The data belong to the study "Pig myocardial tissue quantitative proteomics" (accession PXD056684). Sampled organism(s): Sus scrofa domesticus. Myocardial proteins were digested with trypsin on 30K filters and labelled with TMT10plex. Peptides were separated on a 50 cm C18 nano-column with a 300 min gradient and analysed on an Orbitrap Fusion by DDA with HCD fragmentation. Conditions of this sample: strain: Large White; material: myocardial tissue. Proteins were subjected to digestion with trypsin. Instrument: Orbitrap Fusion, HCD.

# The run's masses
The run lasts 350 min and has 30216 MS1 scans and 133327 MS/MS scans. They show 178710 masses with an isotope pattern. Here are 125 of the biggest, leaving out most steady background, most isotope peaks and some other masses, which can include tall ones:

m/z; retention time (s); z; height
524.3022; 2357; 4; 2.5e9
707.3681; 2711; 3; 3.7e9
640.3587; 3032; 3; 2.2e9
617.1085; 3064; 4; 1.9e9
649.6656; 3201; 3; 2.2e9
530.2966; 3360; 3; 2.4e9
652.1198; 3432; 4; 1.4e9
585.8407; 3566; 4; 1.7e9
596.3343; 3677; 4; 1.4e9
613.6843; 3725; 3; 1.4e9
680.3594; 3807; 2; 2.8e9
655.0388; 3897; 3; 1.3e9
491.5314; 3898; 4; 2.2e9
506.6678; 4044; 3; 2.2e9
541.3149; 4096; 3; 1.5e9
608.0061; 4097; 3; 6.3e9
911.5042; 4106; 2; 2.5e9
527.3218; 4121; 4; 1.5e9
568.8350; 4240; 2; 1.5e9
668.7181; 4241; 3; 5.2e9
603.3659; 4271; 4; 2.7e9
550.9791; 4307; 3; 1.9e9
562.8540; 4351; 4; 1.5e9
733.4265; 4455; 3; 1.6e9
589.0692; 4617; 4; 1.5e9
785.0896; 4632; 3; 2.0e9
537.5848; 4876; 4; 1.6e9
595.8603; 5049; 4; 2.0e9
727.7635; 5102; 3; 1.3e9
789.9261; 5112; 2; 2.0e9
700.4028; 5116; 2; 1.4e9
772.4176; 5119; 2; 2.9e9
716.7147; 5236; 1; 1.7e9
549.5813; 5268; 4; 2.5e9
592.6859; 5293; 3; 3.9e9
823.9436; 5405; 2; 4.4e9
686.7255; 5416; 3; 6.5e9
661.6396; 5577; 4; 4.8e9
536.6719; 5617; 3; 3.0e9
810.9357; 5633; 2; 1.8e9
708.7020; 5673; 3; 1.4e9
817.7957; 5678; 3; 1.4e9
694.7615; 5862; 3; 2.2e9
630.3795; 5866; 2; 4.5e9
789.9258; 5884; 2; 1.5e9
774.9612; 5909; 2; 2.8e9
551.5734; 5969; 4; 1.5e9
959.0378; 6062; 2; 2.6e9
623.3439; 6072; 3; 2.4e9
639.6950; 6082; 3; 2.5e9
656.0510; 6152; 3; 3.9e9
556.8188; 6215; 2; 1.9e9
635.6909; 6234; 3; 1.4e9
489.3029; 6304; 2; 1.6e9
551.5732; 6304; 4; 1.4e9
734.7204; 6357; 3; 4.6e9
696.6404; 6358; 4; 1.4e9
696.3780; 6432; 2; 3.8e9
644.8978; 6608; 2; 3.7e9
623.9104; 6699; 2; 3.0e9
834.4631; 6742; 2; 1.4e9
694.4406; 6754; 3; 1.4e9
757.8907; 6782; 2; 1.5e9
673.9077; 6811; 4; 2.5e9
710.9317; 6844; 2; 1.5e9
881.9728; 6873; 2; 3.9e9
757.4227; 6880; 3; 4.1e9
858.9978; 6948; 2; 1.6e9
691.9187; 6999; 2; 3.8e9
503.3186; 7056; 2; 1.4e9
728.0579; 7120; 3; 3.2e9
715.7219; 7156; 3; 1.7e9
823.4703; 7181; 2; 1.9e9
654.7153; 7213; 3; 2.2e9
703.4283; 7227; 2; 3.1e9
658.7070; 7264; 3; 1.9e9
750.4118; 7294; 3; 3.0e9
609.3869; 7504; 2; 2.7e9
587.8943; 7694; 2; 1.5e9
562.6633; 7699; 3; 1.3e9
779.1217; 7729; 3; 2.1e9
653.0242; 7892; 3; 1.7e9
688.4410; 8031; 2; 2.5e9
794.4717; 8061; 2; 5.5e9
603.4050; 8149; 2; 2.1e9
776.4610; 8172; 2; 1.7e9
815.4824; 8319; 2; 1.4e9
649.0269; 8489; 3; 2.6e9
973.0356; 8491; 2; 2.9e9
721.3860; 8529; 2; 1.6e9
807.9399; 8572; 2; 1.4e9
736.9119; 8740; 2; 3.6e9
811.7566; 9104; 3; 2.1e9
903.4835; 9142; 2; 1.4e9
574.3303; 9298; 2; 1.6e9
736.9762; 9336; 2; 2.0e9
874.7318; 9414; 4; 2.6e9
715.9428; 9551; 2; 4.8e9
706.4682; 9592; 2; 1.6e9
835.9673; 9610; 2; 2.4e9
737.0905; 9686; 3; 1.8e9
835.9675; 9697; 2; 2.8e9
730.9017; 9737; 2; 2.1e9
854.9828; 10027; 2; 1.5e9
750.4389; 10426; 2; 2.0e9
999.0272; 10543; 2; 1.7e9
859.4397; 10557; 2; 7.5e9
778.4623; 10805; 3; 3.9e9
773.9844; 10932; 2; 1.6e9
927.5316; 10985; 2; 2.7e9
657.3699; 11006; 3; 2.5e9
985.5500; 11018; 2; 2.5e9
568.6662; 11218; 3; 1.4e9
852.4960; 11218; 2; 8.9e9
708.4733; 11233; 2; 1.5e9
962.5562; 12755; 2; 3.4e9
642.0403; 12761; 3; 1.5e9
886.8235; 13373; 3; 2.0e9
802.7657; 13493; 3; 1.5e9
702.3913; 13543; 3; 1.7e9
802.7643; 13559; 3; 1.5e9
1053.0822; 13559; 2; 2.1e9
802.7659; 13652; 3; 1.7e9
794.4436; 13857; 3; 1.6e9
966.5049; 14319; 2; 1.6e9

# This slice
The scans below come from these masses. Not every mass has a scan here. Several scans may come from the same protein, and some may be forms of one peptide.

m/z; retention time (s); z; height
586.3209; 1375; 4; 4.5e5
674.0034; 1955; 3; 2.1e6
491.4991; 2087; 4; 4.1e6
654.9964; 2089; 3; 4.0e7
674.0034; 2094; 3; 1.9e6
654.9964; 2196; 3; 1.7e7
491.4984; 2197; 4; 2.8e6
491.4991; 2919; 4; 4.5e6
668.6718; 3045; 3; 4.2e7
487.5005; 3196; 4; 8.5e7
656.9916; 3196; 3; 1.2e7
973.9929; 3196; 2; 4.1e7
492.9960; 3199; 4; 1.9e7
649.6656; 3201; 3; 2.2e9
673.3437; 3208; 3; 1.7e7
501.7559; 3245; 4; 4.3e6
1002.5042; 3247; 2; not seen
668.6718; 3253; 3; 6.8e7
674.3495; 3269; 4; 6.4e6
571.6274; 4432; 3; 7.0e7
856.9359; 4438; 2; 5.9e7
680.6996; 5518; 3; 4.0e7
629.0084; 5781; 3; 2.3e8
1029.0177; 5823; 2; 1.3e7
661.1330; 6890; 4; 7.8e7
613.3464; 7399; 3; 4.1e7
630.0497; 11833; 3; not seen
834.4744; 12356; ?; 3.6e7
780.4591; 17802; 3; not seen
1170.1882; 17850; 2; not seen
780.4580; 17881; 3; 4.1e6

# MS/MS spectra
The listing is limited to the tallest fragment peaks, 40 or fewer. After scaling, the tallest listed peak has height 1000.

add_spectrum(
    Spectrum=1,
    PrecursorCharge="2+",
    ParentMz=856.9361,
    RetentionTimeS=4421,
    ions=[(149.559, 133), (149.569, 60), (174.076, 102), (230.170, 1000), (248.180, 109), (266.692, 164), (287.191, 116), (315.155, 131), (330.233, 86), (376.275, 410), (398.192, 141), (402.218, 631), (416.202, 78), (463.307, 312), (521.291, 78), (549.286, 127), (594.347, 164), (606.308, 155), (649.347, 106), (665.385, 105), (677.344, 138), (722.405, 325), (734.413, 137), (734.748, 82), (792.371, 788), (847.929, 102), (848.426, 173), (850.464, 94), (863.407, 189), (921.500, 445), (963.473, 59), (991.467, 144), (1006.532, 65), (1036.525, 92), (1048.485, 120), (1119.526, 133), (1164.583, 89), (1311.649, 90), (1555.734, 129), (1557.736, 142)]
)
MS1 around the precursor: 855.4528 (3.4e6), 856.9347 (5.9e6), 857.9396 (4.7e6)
First choice: [+229.1629]-GDFGADAQGAMSK[+229.1629] (confidence 0.99)
Source protein: Myoglobin (MB, P02189)
What each peak is:
| m/z | ion |
|---|---|
| 376.275 | y1 |
| 463.307 | y2 |
| 594.347 | y3 |
| 665.385 | y4 |
| 722.405 | y5 |
| 850.464 | y6 |
| 921.500 | y7 |
| 1036.525 | y8 |
| 1164.583 | y10 |
| 1311.649 | y11 |
| 287.191 | b1 |
| 402.218 | b2 |
| 549.286 | b3 |
| 606.308 | b4 |
| 677.344 | b5 |
| 792.371 | b6 |
| 863.407 | b7 |
| 991.467 | b8 |
| 1048.485 | b9 |
| 1119.526 | b10 |
| 521.291 | a3 |
| 649.347 | a5 |
| 963.473 | a8 |
| 847.929 | precursor-H2O++ |
| 848.426 | precursor-NH3++ |
| 230.170 | intact tag |

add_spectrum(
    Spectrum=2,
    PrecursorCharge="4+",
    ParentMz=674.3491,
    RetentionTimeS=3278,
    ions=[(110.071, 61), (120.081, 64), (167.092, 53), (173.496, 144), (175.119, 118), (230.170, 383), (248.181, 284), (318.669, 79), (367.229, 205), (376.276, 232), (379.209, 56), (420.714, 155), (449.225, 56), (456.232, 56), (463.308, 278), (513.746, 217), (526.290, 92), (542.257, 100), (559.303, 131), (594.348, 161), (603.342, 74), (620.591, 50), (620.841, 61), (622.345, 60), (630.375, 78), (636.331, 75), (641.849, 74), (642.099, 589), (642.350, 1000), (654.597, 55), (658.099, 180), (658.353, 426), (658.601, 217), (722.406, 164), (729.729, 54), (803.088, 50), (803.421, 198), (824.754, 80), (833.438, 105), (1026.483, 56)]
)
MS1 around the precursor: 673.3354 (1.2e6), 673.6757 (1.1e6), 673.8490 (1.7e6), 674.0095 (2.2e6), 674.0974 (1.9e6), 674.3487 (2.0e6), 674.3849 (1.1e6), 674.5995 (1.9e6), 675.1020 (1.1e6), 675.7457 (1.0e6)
First choice: [+229.1629]-HPGDFGADAQ[+0.9840]GAM[+15.9949]SK[+229.1629]ALELFR at M+1 (confidence 0.55); or [+229.1629]-HPGDFGADAQGAM[+15.9949]SK[+229.1629]ALELFR at M+2 (confidence 0.05)
Either deamidation, or the instrument picked a heavier isotope.
Source protein: Myoglobin (MB, P02189), if the peptide is right
What each peak is under the best match:
| m/z | ion |
|---|---|
| 175.119 | y1 |
| 367.229 | b1 |
| 636.331 | b4 |
| 318.669 | b4++ |
| 420.714 | b6++ |
| 456.232 | b7++ |
| 1026.483 | b8 |
| 513.746 | b8++ |
| 658.099 | precursor-CH4SO++++ |
| 110.071 | immonium H |
| 120.081 | immonium F |
| 230.170 | intact tag |
| 658.353 | precursor-CH4SO++++ isotope |
| 658.601 | precursor-CH4SO++++ 2nd isotope |

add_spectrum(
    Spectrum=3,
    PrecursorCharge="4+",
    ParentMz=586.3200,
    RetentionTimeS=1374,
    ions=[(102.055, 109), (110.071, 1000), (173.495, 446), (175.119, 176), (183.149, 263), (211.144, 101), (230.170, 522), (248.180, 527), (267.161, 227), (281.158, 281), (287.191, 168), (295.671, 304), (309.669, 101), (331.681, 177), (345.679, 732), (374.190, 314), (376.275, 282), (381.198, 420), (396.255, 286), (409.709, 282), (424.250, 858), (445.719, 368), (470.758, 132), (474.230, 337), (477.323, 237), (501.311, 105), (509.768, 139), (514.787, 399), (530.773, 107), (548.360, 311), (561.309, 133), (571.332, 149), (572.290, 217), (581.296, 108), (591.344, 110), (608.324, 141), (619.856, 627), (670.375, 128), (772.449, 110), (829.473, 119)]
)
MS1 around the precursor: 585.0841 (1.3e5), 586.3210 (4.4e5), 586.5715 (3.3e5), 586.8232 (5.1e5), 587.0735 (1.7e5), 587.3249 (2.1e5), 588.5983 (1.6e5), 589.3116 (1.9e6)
First choice: [+229.1629]-GHHEAELTPLAQSH[+57.0215]ATK[+229.1629] (confidence 0.55)
Source protein: Myoglobin (MB, P02189), if the peptide is right
What each peak is:
| m/z | ion |
|---|---|
| 376.275 | y1 |
| 477.323 | y2 |
| 548.360 | y3 |
| 829.473 | y5 |
| 514.787 | y7++ |
| 571.332 | y8++ |
| 619.856 | y9++ |
| 670.375 | y10++ |
| 287.191 | b1 |
| 424.250 | b2 |
| 561.309 | b3 |
| 281.158 | b3++ |
| 345.679 | b4++ |
| 381.198 | b5++ |
| 445.719 | b6++ |
| 470.758 | y6-NH3++ |
| 396.255 | a2 |
| 183.149 | internal-PL-CO |
| 211.144 | internal-PL |
| 102.055 | immonium E |
| 110.071 | immonium H |
| 230.170 | intact tag |

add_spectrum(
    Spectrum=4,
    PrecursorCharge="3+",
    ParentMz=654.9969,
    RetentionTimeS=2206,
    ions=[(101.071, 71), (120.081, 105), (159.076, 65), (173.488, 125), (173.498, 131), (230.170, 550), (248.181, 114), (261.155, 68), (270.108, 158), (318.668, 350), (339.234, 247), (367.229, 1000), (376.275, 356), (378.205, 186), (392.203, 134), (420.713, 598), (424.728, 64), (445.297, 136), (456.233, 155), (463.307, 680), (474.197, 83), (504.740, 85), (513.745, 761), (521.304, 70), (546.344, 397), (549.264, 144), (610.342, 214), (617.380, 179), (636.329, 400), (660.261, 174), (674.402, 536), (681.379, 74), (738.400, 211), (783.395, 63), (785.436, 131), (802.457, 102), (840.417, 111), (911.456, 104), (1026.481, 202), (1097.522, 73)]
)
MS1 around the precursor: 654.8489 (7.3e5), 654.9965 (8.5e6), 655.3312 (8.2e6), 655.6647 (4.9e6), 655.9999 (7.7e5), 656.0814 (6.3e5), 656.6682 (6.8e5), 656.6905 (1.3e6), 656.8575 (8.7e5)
First choice: [+229.1629]-HPGDFGADAQGAM[+15.9949]SK[+229.1629] (confidence 0.99)
Source protein: Myoglobin (MB, P02189)
What each peak is:
| m/z | ion |
|---|---|
| 376.275 | y1 |
| 463.307 | y2 |
| 610.342 | y3 |
| 681.379 | y4 |
| 738.400 | y5 |
| 367.229 | b1 |
| 521.304 | b3 |
| 261.155 | b3++ |
| 636.329 | b4 |
| 318.668 | b4++ |
| 783.395 | b5 |
| 392.203 | b5++ |
| 840.417 | b6 |
| 420.713 | b6++ |
| 911.456 | b7 |
| 456.233 | b7++ |
| 1026.481 | b8 |
| 513.745 | b8++ |
| 1097.522 | b9 |
| 549.264 | b9++ |
| 445.297 | y2-H2O |
| 546.344 | y3-CH4SO |
| 617.380 | y4-CH4SO |
| 674.402 | y5-CH4SO |
| 802.457 | y6-CH4SO |
| 424.728 | y6-H2O++ |
| 504.740 | b8-H2O++ |
| 339.234 | a1 |
| 270.108 | internal-PGD |
| 474.197 | internal-PGDFG |
| 101.071 | immonium Q |
| 120.081 | immonium F |
| 230.170 | intact tag |

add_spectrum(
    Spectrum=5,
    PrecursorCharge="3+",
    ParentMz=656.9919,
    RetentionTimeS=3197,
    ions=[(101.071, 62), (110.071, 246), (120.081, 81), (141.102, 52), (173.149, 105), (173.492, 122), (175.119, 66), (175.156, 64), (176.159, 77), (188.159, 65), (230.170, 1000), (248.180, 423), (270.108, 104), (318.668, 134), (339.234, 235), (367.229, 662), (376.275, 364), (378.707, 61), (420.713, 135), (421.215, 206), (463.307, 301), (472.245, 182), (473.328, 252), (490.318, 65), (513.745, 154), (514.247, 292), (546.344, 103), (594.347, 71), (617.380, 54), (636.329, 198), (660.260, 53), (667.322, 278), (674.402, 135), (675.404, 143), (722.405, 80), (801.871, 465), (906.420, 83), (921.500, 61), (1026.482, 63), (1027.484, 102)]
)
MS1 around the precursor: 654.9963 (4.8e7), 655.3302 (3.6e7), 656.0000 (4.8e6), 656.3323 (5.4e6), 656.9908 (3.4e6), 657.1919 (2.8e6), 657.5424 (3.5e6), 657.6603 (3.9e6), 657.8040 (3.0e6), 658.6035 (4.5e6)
First choice: no peptide assigned

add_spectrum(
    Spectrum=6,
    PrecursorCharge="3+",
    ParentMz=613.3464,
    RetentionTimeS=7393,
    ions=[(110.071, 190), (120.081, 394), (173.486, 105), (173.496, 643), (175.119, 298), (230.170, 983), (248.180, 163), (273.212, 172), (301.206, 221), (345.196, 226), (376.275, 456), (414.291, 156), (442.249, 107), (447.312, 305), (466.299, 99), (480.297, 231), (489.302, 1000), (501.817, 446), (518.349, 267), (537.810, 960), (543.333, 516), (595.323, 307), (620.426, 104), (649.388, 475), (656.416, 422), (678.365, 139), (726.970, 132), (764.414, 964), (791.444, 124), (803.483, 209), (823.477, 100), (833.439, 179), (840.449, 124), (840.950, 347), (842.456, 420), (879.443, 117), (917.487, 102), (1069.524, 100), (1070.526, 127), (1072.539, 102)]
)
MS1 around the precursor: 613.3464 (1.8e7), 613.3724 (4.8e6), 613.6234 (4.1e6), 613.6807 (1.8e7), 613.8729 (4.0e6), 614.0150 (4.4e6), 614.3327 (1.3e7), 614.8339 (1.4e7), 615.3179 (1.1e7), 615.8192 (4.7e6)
First choice: [+229.1629]-ALELFRN[+0.9840]DMAAK[+229.1629] (confidence 0.99)
Source protein: Myoglobin (MB, P02189)
What each peak is:
| m/z | ion |
|---|---|
| 376.275 | y1 |
| 447.312 | y2 |
| 518.349 | y3 |
| 649.388 | y4 |
| 764.414 | y5 |
| 879.443 | y6 |
| 301.206 | b1 |
| 414.291 | b2 |
| 543.333 | b3 |
| 656.416 | b4 |
| 803.483 | b5 |
| 480.297 | b6++ |
| 537.810 | b7++ |
| 595.323 | b8++ |
| 273.212 | a1 |
| 120.081 | immonium F |
| 230.170 | intact tag |

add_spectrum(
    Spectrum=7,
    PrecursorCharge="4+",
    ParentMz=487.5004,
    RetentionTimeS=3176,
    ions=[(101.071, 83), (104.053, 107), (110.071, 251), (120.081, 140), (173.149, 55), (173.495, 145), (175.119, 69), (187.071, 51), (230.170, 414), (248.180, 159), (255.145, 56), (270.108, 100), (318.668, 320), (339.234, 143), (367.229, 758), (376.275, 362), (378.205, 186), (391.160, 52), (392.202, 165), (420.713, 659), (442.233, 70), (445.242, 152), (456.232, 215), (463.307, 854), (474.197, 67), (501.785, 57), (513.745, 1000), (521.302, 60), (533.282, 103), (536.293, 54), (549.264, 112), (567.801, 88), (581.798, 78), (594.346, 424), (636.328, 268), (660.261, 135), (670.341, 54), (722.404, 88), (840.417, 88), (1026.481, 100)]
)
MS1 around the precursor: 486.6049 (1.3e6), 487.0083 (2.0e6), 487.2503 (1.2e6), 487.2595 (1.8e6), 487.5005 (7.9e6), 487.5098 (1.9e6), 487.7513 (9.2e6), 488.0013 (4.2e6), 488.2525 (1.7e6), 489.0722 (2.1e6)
Relative to scan 4, the neutral mass is about 16.00 Da lighter. Shared peaks include that scan's b6, b6++, b7++, b8, b8++, b9++, y1 and y2. Moved by the same mass: scan 4's y3 to 594.346, y5 to 722.404.
First choice: [+229.1629]-HPGDFGADAQGAMSK[+229.1629] (confidence 0.99)
Source protein: Myoglobin (MB, P02189)
What each peak is:
| m/z | ion |
|---|---|
| 376.275 | y1 |
| 463.307 | y2 |
| 594.346 | y3 |
| 722.404 | y5 |
| 367.229 | b1 |
| 521.302 | b3 |
| 636.328 | b4 |
| 318.668 | b4++ |
| 392.202 | b5++ |
| 840.417 | b6 |
| 420.713 | b6++ |
| 456.232 | b7++ |
| 1026.481 | b8 |
| 513.745 | b8++ |
| 549.264 | b9++ |
| 339.234 | a1 |
| 187.071 | internal-AD |
| 270.108 | internal-PGD |
| 391.160 | internal-DFGA |
| 474.197 | internal-PGDFG |
| 101.071 | immonium Q |
| 104.053 | immonium M |
| 110.071 | immonium H |
| 120.081 | immonium F |
| 230.170 | intact tag |

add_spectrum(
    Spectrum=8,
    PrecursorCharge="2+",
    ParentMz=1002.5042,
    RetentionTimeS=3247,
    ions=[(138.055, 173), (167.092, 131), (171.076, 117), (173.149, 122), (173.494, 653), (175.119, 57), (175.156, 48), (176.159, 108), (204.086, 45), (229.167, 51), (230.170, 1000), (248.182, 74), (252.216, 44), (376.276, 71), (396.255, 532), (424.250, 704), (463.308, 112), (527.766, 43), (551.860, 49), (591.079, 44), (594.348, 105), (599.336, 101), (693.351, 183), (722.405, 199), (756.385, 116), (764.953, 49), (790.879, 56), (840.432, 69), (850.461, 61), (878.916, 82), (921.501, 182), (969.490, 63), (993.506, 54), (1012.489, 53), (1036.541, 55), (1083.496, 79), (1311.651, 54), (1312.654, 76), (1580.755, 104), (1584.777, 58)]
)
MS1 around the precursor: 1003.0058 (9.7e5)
Relative to scan 7, the neutral mass is about 57.02 Da heavier. The peaks in common include that scan's y1, y2, y3 and y5. Shifted by that mass: scan 7's b1 to 424.250, b4 to 693.351, b8 to 1083.496.
First choice: [+229.1629]-H[+57.0215]PGDFGADAQGAMSK[+229.1629] (confidence 0.90)
Source protein: Myoglobin (MB, P02189)
What each peak is:
| m/z | ion |
|---|---|
| 376.276 | y1 |
| 463.308 | y2 |
| 594.348 | y3 |
| 722.405 | y5 |
| 850.461 | y6 |
| 921.501 | y7 |
| 1036.541 | y8 |
| 1311.651 | y11 |
| 1580.755 | y14 |
| 790.879 | y14++ |
| 424.250 | b1 |
| 693.351 | b4 |
| 1083.496 | b8 |
| 396.255 | a1 |
| 993.506 | precursor-H2O++ |
| 230.170 | intact tag |
| 1312.654 | y11 isotope |

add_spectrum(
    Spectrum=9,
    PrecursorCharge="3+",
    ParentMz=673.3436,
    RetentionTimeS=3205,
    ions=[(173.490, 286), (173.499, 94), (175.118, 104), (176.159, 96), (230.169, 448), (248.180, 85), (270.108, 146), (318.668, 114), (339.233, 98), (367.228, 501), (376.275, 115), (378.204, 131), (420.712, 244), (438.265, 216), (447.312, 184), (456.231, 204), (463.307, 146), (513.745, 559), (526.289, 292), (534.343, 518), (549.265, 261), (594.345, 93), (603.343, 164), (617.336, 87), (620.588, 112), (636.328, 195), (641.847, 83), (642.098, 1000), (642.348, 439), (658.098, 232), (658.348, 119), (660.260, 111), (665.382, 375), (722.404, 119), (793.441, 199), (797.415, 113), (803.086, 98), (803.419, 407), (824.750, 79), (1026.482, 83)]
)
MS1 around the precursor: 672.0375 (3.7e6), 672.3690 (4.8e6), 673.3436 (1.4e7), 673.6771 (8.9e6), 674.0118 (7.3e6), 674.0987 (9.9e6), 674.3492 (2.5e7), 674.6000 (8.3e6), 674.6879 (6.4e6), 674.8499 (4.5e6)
Relative to scan 7, this peptide measures about 71.04 Da heavier. Recurring here: scan 7's b1, b4, b4++, b6++, b7++, b8, b8++ and b9++. Moved by the same mass: that scan's y1 to 447.312 (y2 here), y2 to 534.343 (y3 here), y3 to 665.382 (y4 here), y5 to 793.441 (y6 here).
First choice: [+229.1629]-HPGDFGADAQGAMSK[+229.1629]A (confidence 0.99)
Source protein: Myoglobin (MB, P02189)
What each peak is:
| m/z | ion |
|---|---|
| 447.312 | y2 |
| 534.343 | y3 |
| 665.382 | y4 |
| 793.441 | y6 |
| 367.228 | b1 |
| 636.328 | b4 |
| 318.668 | b4++ |
| 420.712 | b6++ |
| 456.231 | b7++ |
| 1026.482 | b8 |
| 513.745 | b8++ |
| 549.265 | b9++ |
| 339.233 | a1 |
| 270.108 | internal-PGD |
| 230.169 | intact tag |

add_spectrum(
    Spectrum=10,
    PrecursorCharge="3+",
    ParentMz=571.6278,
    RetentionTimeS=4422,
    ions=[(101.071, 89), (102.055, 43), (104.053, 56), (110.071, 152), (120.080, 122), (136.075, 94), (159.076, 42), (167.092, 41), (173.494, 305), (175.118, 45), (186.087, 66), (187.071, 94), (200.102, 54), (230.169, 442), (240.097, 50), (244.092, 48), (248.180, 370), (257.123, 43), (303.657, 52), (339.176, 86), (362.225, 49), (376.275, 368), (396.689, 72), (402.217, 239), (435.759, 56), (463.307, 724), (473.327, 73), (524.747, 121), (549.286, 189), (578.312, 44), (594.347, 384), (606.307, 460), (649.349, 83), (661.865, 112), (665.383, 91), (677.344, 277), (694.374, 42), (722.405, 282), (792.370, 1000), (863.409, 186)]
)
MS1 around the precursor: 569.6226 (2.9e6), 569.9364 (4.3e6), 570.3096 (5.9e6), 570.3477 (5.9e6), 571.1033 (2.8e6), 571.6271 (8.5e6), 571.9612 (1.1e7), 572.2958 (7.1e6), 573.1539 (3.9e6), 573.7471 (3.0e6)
The same neutral mass as scan 1, at another charge and at about the same time. The peaks in common include that scan's b5, b6, b7, y1, y2, y3, y4 and y5.
First choice: [+229.1629]-GDFGADAQGAMSK[+229.1629] (confidence 0.99)
Source protein: Myoglobin (MB, P02189)
What each peak is:
| m/z | ion |
|---|---|
| 376.275 | y1 |
| 463.307 | y2 |
| 594.347 | y3 |
| 665.383 | y4 |
| 722.405 | y5 |
| 402.217 | b2 |
| 549.286 | b3 |
| 606.307 | b4 |
| 677.344 | b5 |
| 792.370 | b6 |
| 863.409 | b7 |
| 578.312 | a4 |
| 649.349 | a5 |
| 159.076 | internal-AD-CO |
| 186.087 | internal-QG |
| 187.071 | internal-AD |
| 200.102 | internal-AQ |
| 244.092 | internal-GAD |
| 257.123 | internal-AQG |
| 101.071 | immonium Q |
| 104.053 | immonium M |
| 120.080 | immonium F |
| 230.169 | intact tag |

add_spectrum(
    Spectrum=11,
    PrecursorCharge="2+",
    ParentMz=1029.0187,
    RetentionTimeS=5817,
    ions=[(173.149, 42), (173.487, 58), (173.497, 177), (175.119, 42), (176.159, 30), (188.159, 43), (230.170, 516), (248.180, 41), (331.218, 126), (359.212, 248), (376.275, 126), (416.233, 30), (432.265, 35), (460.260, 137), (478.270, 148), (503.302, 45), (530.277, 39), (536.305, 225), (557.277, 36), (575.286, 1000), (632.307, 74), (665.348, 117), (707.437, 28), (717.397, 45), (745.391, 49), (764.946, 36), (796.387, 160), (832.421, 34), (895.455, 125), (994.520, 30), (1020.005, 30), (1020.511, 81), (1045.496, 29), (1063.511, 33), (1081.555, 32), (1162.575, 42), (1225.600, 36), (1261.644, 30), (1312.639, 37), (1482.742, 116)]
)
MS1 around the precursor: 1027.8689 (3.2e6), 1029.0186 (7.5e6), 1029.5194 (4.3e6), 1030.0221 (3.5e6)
First choice: unassigned

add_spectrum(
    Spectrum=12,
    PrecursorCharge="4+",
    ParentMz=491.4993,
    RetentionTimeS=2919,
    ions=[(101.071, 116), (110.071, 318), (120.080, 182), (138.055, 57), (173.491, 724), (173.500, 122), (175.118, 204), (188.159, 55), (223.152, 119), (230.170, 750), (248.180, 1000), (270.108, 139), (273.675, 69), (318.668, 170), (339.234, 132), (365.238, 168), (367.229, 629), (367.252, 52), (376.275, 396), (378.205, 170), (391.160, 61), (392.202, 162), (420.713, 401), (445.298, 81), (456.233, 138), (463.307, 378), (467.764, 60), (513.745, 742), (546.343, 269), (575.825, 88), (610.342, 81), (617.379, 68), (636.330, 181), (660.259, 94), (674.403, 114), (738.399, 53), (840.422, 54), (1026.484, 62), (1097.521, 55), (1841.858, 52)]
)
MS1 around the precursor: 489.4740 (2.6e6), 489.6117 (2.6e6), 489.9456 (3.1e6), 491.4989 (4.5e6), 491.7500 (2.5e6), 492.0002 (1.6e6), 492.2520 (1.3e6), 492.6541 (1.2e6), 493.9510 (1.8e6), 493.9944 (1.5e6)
Same neutral mass as scan 4, at another charge, but 12 min later. Shared peaks include scan 4's b7++, b8, b8++, b9, y1, y2, y3 and y5.
First choice: [+229.1629]-HPGDFGADAQGAM[+15.9949]SK[+229.1629] (confidence 0.99)
Source protein: Myoglobin (MB, P02189)
What each peak is:
| m/z | ion |
|---|---|
| 376.275 | y1 |
| 463.307 | y2 |
| 610.342 | y3 |
| 738.399 | y5 |
| 367.229 | b1 |
| 636.330 | b4 |
| 318.668 | b4++ |
| 392.202 | b5++ |
| 840.422 | b6 |
| 420.713 | b6++ |
| 456.233 | b7++ |
| 1026.484 | b8 |
| 513.745 | b8++ |
| 1097.521 | b9 |
| 445.298 | y2-H2O |
| 223.152 | y2-H2O++ |
| 546.343 | y3-CH4SO |
| 617.379 | y4-CH4SO |
| 674.403 | y5-CH4SO |
| 339.234 | a1 |
| 270.108 | internal-PGD |
| 391.160 | internal-DFGA |
| 101.071 | immonium Q |
| 110.071 | immonium H |
| 120.080 | immonium F |
| 230.170 | intact tag |

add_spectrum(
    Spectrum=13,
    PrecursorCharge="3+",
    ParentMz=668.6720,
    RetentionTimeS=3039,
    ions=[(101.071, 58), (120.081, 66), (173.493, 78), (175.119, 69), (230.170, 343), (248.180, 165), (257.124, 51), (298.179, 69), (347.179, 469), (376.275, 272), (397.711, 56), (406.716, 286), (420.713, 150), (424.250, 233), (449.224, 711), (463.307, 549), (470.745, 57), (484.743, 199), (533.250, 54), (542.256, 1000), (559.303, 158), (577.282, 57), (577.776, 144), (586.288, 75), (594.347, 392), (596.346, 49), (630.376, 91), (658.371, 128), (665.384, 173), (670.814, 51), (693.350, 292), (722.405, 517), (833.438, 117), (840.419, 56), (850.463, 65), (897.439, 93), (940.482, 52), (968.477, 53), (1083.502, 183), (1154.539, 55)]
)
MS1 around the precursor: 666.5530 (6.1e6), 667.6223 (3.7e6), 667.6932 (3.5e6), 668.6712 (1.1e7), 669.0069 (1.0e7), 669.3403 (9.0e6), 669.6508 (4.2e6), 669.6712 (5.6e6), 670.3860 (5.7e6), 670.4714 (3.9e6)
Same neutral mass as scan 8, in a different charge state, but 3 min earlier. Recurring here: that scan's b1, b4, b8, y1, y2, y3, y5 and y6.
First choice: [+229.1629]-H[+57.0215]PGDFGADAQGAMSK[+229.1629] (confidence 0.90)
Source protein: Myoglobin (MB, P02189)
What each peak is:
| m/z | ion |
|---|---|
| 376.275 | y1 |
| 463.307 | y2 |
| 594.347 | y3 |
| 665.384 | y4 |
| 722.405 | y5 |
| 850.463 | y6 |
| 424.250 | b1 |
| 693.350 | b4 |
| 347.179 | b4++ |
| 840.419 | b5 |
| 420.713 | b5++ |
| 897.439 | b6 |
| 449.224 | b6++ |
| 968.477 | b7 |
| 484.743 | b7++ |
| 1083.502 | b8 |
| 542.256 | b8++ |
| 1154.539 | b9 |
| 577.776 | b9++ |
| 833.438 | y6-NH3 |
| 533.250 | b8-H2O++ |
| 940.482 | a7 |
| 257.124 | internal-AQG |
| 101.071 | immonium Q |
| 120.081 | immonium F |
| 230.170 | intact tag |

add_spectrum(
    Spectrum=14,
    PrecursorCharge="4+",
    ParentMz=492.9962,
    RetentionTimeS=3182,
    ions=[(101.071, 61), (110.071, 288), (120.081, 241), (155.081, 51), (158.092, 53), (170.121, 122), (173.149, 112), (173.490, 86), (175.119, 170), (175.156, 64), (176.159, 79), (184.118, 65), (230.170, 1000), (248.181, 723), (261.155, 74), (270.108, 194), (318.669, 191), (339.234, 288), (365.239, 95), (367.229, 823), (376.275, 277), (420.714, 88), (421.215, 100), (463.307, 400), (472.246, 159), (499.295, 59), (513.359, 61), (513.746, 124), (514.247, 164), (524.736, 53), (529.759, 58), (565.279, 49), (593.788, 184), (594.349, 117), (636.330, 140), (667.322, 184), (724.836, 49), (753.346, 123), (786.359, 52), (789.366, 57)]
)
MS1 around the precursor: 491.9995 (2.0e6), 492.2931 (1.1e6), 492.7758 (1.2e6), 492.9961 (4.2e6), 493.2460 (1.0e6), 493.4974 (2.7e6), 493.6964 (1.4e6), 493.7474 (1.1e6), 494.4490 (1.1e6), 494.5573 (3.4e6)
Against scan 7, this peptide measures about 21.98 Da heavier. Recurring here: that scan's b1, b4, b4++, b6++, y1, y2 and y3. Moved by the same mass, divided by the ion's charge: that scan's b8++ to 524.736.
First choice: [+229.1629]-HPGDFGADAQGAMSK[+229.1629] plus a sodium ion in place of a proton (+21.982 Da), site not determined (confidence 0.90)
Source protein: Myoglobin (MB, P02189)
What each peak is:
| m/z | ion |
|---|---|
| 376.275 | y1 |
| 463.307 | y2 |
| 594.349 | y3 |
| 529.759 | y8++ |
| 565.279 | y9++ |
| 593.788 | y10++ |
| 667.322 | y11++ |
| 724.836 | y12++ |
| 753.346 | y13++ |
| 367.229 | b1 |
| 184.118 | b1++ |
| 261.155 | b3++ |
| 636.330 | b4 |
| 318.669 | b4++ |
| 420.714 | b6++ |
| 524.736 | b8++ |
| 339.234 | a1 |
| 155.081 | internal-PG |
| 270.108 | internal-PGD |
| 101.071 | immonium Q |
| 110.071 | immonium H |
| 120.081 | immonium F |
| 230.170 | intact tag |

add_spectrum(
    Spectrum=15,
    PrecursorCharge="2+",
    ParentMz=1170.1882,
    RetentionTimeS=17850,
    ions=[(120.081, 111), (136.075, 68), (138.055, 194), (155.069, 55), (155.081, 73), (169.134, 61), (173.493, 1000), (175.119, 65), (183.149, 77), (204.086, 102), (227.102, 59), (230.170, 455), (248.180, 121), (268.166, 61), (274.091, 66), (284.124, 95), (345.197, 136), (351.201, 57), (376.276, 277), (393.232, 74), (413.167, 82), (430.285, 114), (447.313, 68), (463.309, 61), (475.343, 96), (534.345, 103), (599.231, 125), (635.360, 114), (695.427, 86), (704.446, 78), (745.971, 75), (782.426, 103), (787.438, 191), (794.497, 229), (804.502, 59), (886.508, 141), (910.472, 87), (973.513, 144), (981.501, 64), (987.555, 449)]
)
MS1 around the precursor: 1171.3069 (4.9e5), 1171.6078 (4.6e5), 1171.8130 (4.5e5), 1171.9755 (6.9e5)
First choice: [+229.1629]-YLEFISEAIIQVLQSK[+229.1629] (confidence 0.90)
Source protein: Myoglobin (MB, P02189)
What each peak is:
| m/z | ion |
|---|---|
| 376.276 | y1 |
| 463.309 | y2 |
| 704.446 | y4 |
| 393.232 | b1 |
| 635.360 | b3 |
| 782.426 | b4 |
| 120.081 | immonium F |
| 136.075 | immonium Y |
| 230.170 | intact tag |

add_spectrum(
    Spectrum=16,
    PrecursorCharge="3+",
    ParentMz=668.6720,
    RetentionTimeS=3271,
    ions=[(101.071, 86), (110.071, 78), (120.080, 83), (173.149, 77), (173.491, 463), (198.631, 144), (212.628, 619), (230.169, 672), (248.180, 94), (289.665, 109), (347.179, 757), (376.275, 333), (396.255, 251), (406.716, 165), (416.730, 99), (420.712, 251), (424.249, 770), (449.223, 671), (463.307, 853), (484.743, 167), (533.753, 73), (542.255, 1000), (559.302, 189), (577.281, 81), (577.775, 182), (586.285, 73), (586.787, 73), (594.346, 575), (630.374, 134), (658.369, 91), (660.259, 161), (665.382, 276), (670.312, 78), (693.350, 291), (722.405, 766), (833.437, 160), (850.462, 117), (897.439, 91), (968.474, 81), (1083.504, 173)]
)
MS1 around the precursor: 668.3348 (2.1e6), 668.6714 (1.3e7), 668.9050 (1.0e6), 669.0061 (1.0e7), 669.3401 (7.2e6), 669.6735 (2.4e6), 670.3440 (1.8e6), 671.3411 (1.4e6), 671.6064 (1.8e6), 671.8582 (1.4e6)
The same precursor as scan 13, but 4 min later. Shared peaks include that scan's b8++, b9++, y1, y2, y3, y4, y5 and y6.
First choice: [+229.1629]-H[+57.0215]PGDFGADAQGAMSK[+229.1629] (confidence 0.90)
Source protein: Myoglobin (MB, P02189)
What each peak is:
| m/z | ion |
|---|---|
| 376.275 | y1 |
| 463.307 | y2 |
| 594.346 | y3 |
| 665.382 | y4 |
| 722.405 | y5 |
| 850.462 | y6 |
| 424.249 | b1 |
| 212.628 | b1++ |
| 289.665 | b3++ |
| 693.350 | b4 |
| 347.179 | b4++ |
| 420.712 | b5++ |
| 897.439 | b6 |
| 449.223 | b6++ |
| 968.474 | b7 |
| 484.743 | b7++ |
| 1083.504 | b8 |
| 542.255 | b8++ |
| 577.775 | b9++ |
| 670.312 | b11++ |
| 833.437 | y6-NH3 |
| 416.730 | y6-H2O++ |
| 396.255 | a1 |
| 101.071 | immonium Q |
| 110.071 | immonium H |
| 120.080 | immonium F |
| 230.169 | intact tag |

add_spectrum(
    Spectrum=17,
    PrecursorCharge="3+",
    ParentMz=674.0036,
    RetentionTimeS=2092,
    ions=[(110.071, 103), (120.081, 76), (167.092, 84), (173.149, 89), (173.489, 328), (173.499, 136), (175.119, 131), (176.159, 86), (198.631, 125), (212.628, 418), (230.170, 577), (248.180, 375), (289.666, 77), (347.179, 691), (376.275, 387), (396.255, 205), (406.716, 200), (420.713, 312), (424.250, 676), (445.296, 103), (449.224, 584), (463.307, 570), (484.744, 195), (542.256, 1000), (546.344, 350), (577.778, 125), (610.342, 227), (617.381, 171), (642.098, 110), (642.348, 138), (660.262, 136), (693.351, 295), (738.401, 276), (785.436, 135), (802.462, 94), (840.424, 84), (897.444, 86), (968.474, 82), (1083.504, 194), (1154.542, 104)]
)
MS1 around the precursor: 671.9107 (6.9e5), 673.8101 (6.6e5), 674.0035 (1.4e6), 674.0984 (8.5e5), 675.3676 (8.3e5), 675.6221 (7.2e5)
Against scan 4, the neutral mass is about 57.02 Da heavier. Recurring here: that scan's y1, y2, y3 and y5. Shifted by that mass, divided by the ion's charge: that scan's b1 to 424.250, b3++ to 289.666, b4 to 693.351, b4++ to 347.179, b5 to 840.424.
First choice: [+229.1629]-H[+57.0215]PGDFGADAQGAM[+15.9949]SK[+229.1629] (confidence 0.90)
Source protein: Myoglobin (MB, P02189)
What each peak is:
| m/z | ion |
|---|---|
| 376.275 | y1 |
| 463.307 | y2 |
| 610.342 | y3 |
| 738.401 | y5 |
| 424.250 | b1 |
| 212.628 | b1++ |
| 289.666 | b3++ |
| 693.351 | b4 |
| 347.179 | b4++ |
| 840.424 | b5 |
| 420.713 | b5++ |
| 897.444 | b6 |
| 449.224 | b6++ |
| 968.474 | b7 |
| 484.744 | b7++ |
| 1083.504 | b8 |
| 542.256 | b8++ |
| 1154.542 | b9 |
| 577.778 | b9++ |
| 445.296 | y2-H2O |
| 546.344 | y3-CH4SO |
| 617.381 | y4-CH4SO |
| 802.462 | y6-CH4SO |
| 396.255 | a1 |
| 110.071 | immonium H |
| 120.081 | immonium F |
| 230.170 | intact tag |

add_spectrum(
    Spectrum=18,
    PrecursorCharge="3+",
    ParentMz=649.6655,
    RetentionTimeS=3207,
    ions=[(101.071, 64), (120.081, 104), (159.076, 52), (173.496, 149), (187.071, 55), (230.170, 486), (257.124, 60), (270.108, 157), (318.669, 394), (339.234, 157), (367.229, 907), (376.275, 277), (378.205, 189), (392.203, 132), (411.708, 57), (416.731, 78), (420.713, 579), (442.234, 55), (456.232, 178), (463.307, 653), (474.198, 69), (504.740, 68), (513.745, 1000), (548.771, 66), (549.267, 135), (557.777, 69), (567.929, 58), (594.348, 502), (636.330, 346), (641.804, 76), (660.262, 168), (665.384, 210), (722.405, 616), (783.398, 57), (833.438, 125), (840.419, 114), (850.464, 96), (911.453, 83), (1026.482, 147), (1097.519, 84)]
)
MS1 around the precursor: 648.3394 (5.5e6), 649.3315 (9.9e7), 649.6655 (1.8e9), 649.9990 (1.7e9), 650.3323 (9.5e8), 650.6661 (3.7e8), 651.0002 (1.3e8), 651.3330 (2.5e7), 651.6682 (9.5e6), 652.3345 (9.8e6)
The same neutral mass as scan 7, at another charge. Shared peaks include scan 7's b7++, b8, b8++, b9++, y1, y2, y3 and y5.
First choice: [+229.1629]-HPGDFGADAQGAMSK[+229.1629] (confidence 0.99)
Source protein: Myoglobin (MB, P02189)
What each peak is:
| m/z | ion |
|---|---|
| 376.275 | y1 |
| 463.307 | y2 |
| 594.348 | y3 |
| 665.384 | y4 |
| 722.405 | y5 |
| 850.464 | y6 |
| 367.229 | b1 |
| 636.330 | b4 |
| 318.669 | b4++ |
| 783.398 | b5 |
| 392.203 | b5++ |
| 840.419 | b6 |
| 420.713 | b6++ |
| 911.453 | b7 |
| 456.232 | b7++ |
| 1026.482 | b8 |
| 513.745 | b8++ |
| 1097.519 | b9 |
| 549.267 | b9++ |
| 641.804 | b11++ |
| 833.438 | y6-NH3 |
| 416.731 | y6-H2O++ |
| 411.708 | b6-H2O++ |
| 504.740 | b8-H2O++ |
| 339.234 | a1 |
| 159.076 | internal-AD-CO |
| 187.071 | internal-AD |
| 257.124 | internal-AQG |
| 270.108 | internal-PGD |
| 474.198 | internal-PGDFG |
| 101.071 | immonium Q |
| 120.081 | immonium F |
| 230.170 | intact tag |

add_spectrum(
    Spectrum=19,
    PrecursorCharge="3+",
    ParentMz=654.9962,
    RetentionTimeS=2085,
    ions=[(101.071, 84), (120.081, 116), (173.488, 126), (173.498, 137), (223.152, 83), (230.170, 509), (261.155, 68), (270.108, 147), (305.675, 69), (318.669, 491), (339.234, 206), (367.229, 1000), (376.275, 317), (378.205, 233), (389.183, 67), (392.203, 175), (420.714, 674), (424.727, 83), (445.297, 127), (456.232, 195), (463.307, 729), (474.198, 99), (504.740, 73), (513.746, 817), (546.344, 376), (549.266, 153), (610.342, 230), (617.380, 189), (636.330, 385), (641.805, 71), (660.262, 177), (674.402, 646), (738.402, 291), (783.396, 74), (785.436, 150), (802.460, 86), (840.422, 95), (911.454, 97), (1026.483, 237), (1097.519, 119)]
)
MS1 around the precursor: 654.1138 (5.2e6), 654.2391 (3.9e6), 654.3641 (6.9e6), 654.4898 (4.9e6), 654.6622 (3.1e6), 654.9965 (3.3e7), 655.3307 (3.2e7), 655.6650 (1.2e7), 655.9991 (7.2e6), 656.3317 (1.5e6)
The same neutral mass as scan 12, at another charge, but 14 min earlier. Recurring here: that scan's b7++, b8, b8++, b9, y1, y2, y3 and y5.
First choice: [+229.1629]-HPGDFGADAQGAM[+15.9949]SK[+229.1629] (confidence 0.99)
Source protein: Myoglobin (MB, P02189)
What each peak is:
| m/z | ion |
|---|---|
| 376.275 | y1 |
| 463.307 | y2 |
| 610.342 | y3 |
| 305.675 | y3++ |
| 738.402 | y5 |
| 367.229 | b1 |
| 261.155 | b3++ |
| 636.330 | b4 |
| 318.669 | b4++ |
| 783.396 | b5 |
| 392.203 | b5++ |
| 840.422 | b6 |
| 420.714 | b6++ |
| 911.454 | b7 |
| 456.232 | b7++ |
| 1026.483 | b8 |
| 513.746 | b8++ |
| 1097.519 | b9 |
| 549.266 | b9++ |
| 641.805 | b11++ |
| 445.297 | y2-H2O |
| 223.152 | y2-H2O++ |
| 546.344 | y3-CH4SO |
| 617.380 | y4-CH4SO |
| 674.402 | y5-CH4SO |
| 802.460 | y6-CH4SO |
| 424.727 | y6-H2O++ |
| 504.740 | b8-H2O++ |
| 339.234 | a1 |
| 270.108 | internal-PGD |
| 474.198 | internal-PGDFG |
| 101.071 | immonium Q |
| 120.081 | immonium F |
| 230.170 | intact tag |

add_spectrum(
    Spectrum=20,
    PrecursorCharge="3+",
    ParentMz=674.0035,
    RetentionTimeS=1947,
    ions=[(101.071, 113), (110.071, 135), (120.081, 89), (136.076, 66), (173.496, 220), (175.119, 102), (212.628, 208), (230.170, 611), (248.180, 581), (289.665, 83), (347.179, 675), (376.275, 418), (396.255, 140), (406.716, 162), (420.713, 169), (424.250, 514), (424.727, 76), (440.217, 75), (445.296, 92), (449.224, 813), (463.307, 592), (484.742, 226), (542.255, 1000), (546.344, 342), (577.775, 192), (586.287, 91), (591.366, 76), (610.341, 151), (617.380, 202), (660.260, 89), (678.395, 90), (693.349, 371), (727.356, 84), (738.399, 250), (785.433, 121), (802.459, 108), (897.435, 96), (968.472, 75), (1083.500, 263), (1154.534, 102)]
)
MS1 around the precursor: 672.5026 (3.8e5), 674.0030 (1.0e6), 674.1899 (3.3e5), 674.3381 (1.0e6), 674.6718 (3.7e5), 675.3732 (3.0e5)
The same precursor as scan 17, but 2 min earlier. The peaks in common include that scan's b8, b8++, b9, b9++, y1, y2, y3 and y5.
First choice: [+229.1629]-H[+57.0215]PGDFGADAQGAM[+15.9949]SK[+229.1629] (confidence 0.90)
Source protein: Myoglobin (MB, P02189)
What each peak is:
| m/z | ion |
|---|---|
| 376.275 | y1 |
| 463.307 | y2 |
| 610.341 | y3 |
| 738.399 | y5 |
| 424.250 | b1 |
| 212.628 | b1++ |
| 289.665 | b3++ |
| 693.349 | b4 |
| 347.179 | b4++ |
| 420.713 | b5++ |
| 897.435 | b6 |
| 449.224 | b6++ |
| 968.472 | b7 |
| 484.742 | b7++ |
| 1083.500 | b8 |
| 542.255 | b8++ |
| 1154.534 | b9 |
| 577.775 | b9++ |
| 445.296 | y2-H2O |
| 546.344 | y3-CH4SO |
| 617.380 | y4-CH4SO |
| 802.459 | y6-CH4SO |
| 424.727 | y6-H2O++ |
| 440.217 | b6-H2O++ |
| 396.255 | a1 |
| 101.071 | immonium Q |
| 110.071 | immonium H |
| 120.081 | immonium F |
| 230.170 | intact tag |

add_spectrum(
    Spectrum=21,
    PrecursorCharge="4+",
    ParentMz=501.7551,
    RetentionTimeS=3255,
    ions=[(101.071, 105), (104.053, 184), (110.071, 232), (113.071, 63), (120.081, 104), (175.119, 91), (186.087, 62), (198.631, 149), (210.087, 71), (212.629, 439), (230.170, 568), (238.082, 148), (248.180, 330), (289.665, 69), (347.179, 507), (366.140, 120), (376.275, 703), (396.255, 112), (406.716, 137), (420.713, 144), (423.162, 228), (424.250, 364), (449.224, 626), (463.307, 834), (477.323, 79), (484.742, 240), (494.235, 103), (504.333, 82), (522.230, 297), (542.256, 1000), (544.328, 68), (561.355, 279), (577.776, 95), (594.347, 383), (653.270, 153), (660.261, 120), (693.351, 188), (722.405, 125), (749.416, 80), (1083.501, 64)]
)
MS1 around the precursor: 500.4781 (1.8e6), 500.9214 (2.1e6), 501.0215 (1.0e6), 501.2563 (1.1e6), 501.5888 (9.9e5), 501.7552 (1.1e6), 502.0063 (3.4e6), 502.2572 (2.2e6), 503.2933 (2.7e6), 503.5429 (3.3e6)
The same neutral mass as scan 8, in a different charge state and at about the same time. Recurring here: scan 8's b1, b4, b8, y1, y2, y3 and y5.
First choice: [+229.1629]-H[+57.0215]PGDFGADAQGAMSK[+229.1629] (confidence 0.90)
Source protein: Myoglobin (MB, P02189)
What each peak is:
| m/z | ion |
|---|---|
| 376.275 | y1 |
| 463.307 | y2 |
| 594.347 | y3 |
| 722.405 | y5 |
| 424.250 | b1 |
| 212.629 | b1++ |
| 289.665 | b3++ |
| 693.351 | b4 |
| 347.179 | b4++ |
| 420.713 | b5++ |
| 449.224 | b6++ |
| 484.742 | b7++ |
| 1083.501 | b8 |
| 542.256 | b8++ |
| 577.776 | b9++ |
| 396.255 | a1 |
| 186.087 | internal-QG |
| 101.071 | immonium Q |
| 104.053 | immonium M |
| 110.071 | immonium H |
| 120.081 | immonium F |
| 230.170 | intact tag |

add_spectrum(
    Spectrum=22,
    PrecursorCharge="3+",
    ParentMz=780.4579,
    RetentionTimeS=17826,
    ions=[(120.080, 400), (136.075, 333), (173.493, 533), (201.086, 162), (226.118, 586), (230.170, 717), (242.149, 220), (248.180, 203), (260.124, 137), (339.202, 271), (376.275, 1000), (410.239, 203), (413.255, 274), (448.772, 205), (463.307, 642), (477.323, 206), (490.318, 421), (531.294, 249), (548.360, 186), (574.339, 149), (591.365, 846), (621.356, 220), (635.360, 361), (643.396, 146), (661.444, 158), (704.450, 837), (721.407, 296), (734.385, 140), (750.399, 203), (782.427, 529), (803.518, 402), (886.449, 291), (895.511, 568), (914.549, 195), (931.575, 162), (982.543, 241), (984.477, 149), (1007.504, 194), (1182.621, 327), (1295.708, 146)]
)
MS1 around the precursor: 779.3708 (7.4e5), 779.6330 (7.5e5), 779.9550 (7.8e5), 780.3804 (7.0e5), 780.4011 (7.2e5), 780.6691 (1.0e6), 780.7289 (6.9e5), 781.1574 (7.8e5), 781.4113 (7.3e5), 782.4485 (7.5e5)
The same neutral mass as scan 15, in a different charge state and at about the same time. Recurring here: that scan's b3, b4, y1, y2 and y4.
First choice: [+229.1629]-YLEFISEAIIQVLQSK[+229.1629] (confidence 0.99)
Source protein: Myoglobin (MB, P02189)
What each peak is:
| m/z | ion |
|---|---|
| 376.275 | y1 |
| 463.307 | y2 |
| 591.365 | y3 |
| 704.450 | y4 |
| 803.518 | y5 |
| 931.575 | y6 |
| 635.360 | b3 |
| 782.427 | b4 |
| 895.511 | b5 |
| 982.543 | b6 |
| 1182.621 | b8 |
| 1295.708 | b9 |
| 574.339 | y3-NH3 |
| 914.549 | y6-NH3 |
| 201.086 | internal-EA |
| 242.149 | internal-IQ |
| 120.080 | immonium F |
| 136.075 | immonium Y |
| 230.170 | intact tag |

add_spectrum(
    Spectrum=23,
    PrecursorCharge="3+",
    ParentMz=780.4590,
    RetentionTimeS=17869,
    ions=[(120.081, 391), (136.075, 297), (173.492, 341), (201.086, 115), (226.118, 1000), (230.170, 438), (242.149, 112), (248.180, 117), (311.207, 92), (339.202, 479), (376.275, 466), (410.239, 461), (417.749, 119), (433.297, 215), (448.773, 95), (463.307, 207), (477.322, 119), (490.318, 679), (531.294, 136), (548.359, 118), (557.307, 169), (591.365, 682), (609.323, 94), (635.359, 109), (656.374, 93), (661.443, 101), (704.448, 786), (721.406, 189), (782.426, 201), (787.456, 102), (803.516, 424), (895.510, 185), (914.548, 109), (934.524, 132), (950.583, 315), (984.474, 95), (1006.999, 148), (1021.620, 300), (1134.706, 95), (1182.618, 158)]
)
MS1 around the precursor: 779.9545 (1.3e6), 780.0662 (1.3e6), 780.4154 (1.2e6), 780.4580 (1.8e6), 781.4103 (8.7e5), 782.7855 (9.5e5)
The same precursor as scan 22. The peaks in common include scan 22's b4, b5, b8, y1, y2, y3, y4 and y5.
First choice: [+229.1629]-YLEFISEAIIQVLQSK[+229.1629] (confidence 0.99)
Source protein: Myoglobin (MB, P02189)
What each peak is:
| m/z | ion |
|---|---|
| 376.275 | y1 |
| 463.307 | y2 |
| 591.365 | y3 |
| 704.448 | y4 |
| 803.516 | y5 |
| 635.359 | b3 |
| 782.426 | b4 |
| 895.510 | b5 |
| 1182.618 | b8 |
| 914.548 | y6-NH3 |
| 120.081 | immonium F |
| 136.075 | immonium Y |
| 230.170 | intact tag |

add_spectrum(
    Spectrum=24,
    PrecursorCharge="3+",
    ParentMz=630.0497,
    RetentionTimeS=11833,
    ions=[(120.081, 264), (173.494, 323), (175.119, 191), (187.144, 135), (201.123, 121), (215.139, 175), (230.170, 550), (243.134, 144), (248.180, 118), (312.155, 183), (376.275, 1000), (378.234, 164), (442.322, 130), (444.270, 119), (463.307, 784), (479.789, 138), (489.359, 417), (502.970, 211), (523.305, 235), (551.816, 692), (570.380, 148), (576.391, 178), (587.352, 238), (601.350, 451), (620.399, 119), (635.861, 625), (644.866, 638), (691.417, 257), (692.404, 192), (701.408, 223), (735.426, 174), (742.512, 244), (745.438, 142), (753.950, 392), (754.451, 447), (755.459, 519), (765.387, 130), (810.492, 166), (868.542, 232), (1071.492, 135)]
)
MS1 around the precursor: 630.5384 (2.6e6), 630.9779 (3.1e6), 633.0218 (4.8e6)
First choice: [+229.1629]-LVQQGLLTADMLK[+229.1629] (confidence 0.99)
Source protein: ATP-dependent RNA helicase SUPV3L1, mitochondrial (A0A8D1IB13)
What each peak is:
| m/z | ion |
|---|---|
| 376.275 | y1 |
| 489.359 | y2 |
| 620.399 | y3 |
| 735.426 | y4 |
| 442.322 | b2 |
| 570.380 | b3 |
| 755.459 | b5 |
| 868.542 | b6 |
| 230.170 | intact tag |

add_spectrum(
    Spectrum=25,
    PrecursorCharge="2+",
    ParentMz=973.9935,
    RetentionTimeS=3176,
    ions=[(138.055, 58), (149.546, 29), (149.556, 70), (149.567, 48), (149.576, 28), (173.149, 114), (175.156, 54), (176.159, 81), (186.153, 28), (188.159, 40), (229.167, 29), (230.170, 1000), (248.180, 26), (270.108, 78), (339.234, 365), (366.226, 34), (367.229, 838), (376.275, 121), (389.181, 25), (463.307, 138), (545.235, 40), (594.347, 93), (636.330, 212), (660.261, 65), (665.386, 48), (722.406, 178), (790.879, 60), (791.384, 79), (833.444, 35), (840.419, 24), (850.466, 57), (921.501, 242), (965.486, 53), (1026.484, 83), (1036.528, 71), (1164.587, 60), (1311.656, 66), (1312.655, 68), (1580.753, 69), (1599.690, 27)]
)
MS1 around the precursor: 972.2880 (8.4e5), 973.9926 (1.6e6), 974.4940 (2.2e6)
Same neutral mass as scan 7, at another charge and at about the same time. Shared peaks include that scan's b1, b4, b6, b8, y1, y2, y3 and y5.
First choice: [+229.1629]-HPGDFGADAQGAMSK[+229.1629] (confidence 0.99)
Source protein: Myoglobin (MB, P02189)
What each peak is:
| m/z | ion |
|---|---|
| 376.275 | y1 |
| 463.307 | y2 |
| 594.347 | y3 |
| 665.386 | y4 |
| 722.406 | y5 |
| 850.466 | y6 |
| 921.501 | y7 |
| 1036.528 | y8 |
| 1164.587 | y10 |
| 1311.656 | y11 |
| 1580.753 | y14 |
| 790.879 | y14++ |
| 367.229 | b1 |
| 636.330 | b4 |
| 840.419 | b6 |
| 1026.484 | b8 |
| 833.444 | y6-NH3 |
| 339.234 | a1 |
| 965.486 | precursor-NH3++ |
| 270.108 | internal-PGD |
| 545.235 | internal-PGDFGA |
| 230.170 | intact tag |
| 791.384 | y14++ isotope |
| 1312.655 | y11 isotope |

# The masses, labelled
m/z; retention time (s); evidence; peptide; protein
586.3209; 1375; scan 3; [+229.1629]-GHHEAELTPLAQSH[+57.0215]ATK[+229.1629] (uncertain); MB, if the peptide is right
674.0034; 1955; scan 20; [+229.1629]-H[+57.0215]PGDFGADAQGAM[+15.9949]SK[+229.1629]; MB
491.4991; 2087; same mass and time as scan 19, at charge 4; [+229.1629]-HPGDFGADAQGAM[+15.9949]SK[+229.1629]; MB
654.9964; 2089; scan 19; [+229.1629]-HPGDFGADAQGAM[+15.9949]SK[+229.1629]; MB
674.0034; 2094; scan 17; [+229.1629]-H[+57.0215]PGDFGADAQGAM[+15.9949]SK[+229.1629]; MB
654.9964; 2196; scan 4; [+229.1629]-HPGDFGADAQGAM[+15.9949]SK[+229.1629]; MB
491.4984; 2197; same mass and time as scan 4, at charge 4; [+229.1629]-HPGDFGADAQGAM[+15.9949]SK[+229.1629]; MB
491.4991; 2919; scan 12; [+229.1629]-HPGDFGADAQGAM[+15.9949]SK[+229.1629]; MB
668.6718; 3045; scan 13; [+229.1629]-H[+57.0215]PGDFGADAQGAMSK[+229.1629]; MB
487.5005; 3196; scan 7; [+229.1629]-HPGDFGADAQGAMSK[+229.1629]; MB
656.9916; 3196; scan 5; not assigned; -
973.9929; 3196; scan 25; [+229.1629]-HPGDFGADAQGAMSK[+229.1629]; MB
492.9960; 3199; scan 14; [+229.1629]-HPGDFGADAQGAMSK[+229.1629] with a sodium ion in place of a proton (+21.982 Da); the site is not settled; MB
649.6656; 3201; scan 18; [+229.1629]-HPGDFGADAQGAMSK[+229.1629]; MB
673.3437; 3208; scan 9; [+229.1629]-HPGDFGADAQGAMSK[+229.1629]A; MB
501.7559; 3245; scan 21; [+229.1629]-H[+57.0215]PGDFGADAQGAMSK[+229.1629]; MB
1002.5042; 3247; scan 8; [+229.1629]-H[+57.0215]PGDFGADAQGAMSK[+229.1629]; MB
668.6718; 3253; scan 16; [+229.1629]-H[+57.0215]PGDFGADAQGAMSK[+229.1629]; MB
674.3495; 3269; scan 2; [+229.1629]-HPGDFGADAQ[+0.9840]GAM[+15.9949]SK[+229.1629]ALELFR at M+1 (uncertain); MB, if the peptide is right
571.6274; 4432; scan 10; [+229.1629]-GDFGADAQGAMSK[+229.1629]; MB
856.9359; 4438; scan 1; [+229.1629]-GDFGADAQGAMSK[+229.1629]; MB
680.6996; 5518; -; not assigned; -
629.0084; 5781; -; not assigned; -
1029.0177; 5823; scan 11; not assigned; -
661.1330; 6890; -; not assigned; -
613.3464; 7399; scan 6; [+229.1629]-ALELFRN[+0.9840]DMAAK[+229.1629]; MB
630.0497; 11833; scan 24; [+229.1629]-LVQQGLLTADMLK[+229.1629]; ATP-dependent RNA helicase SUPV3L1, mitochondrial (A0A8D1IB13)
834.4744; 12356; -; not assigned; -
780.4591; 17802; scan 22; [+229.1629]-YLEFISEAIIQVLQSK[+229.1629]; MB
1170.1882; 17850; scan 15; [+229.1629]-YLEFISEAIIQVLQSK[+229.1629]; MB
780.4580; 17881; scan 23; [+229.1629]-YLEFISEAIIQVLQSK[+229.1629]; MB

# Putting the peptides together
- Scans 1, 4, 6, 7, 8, 9, 10, 12, 13, 14, 15, 16, 17, 18, 19, 20, 21, 22, 23 and 25: 5 peptides of Myoglobin (MB, P02189). These scans cover residues 104-146 of its 154 residues. Scans 2 and 3 may belong here too.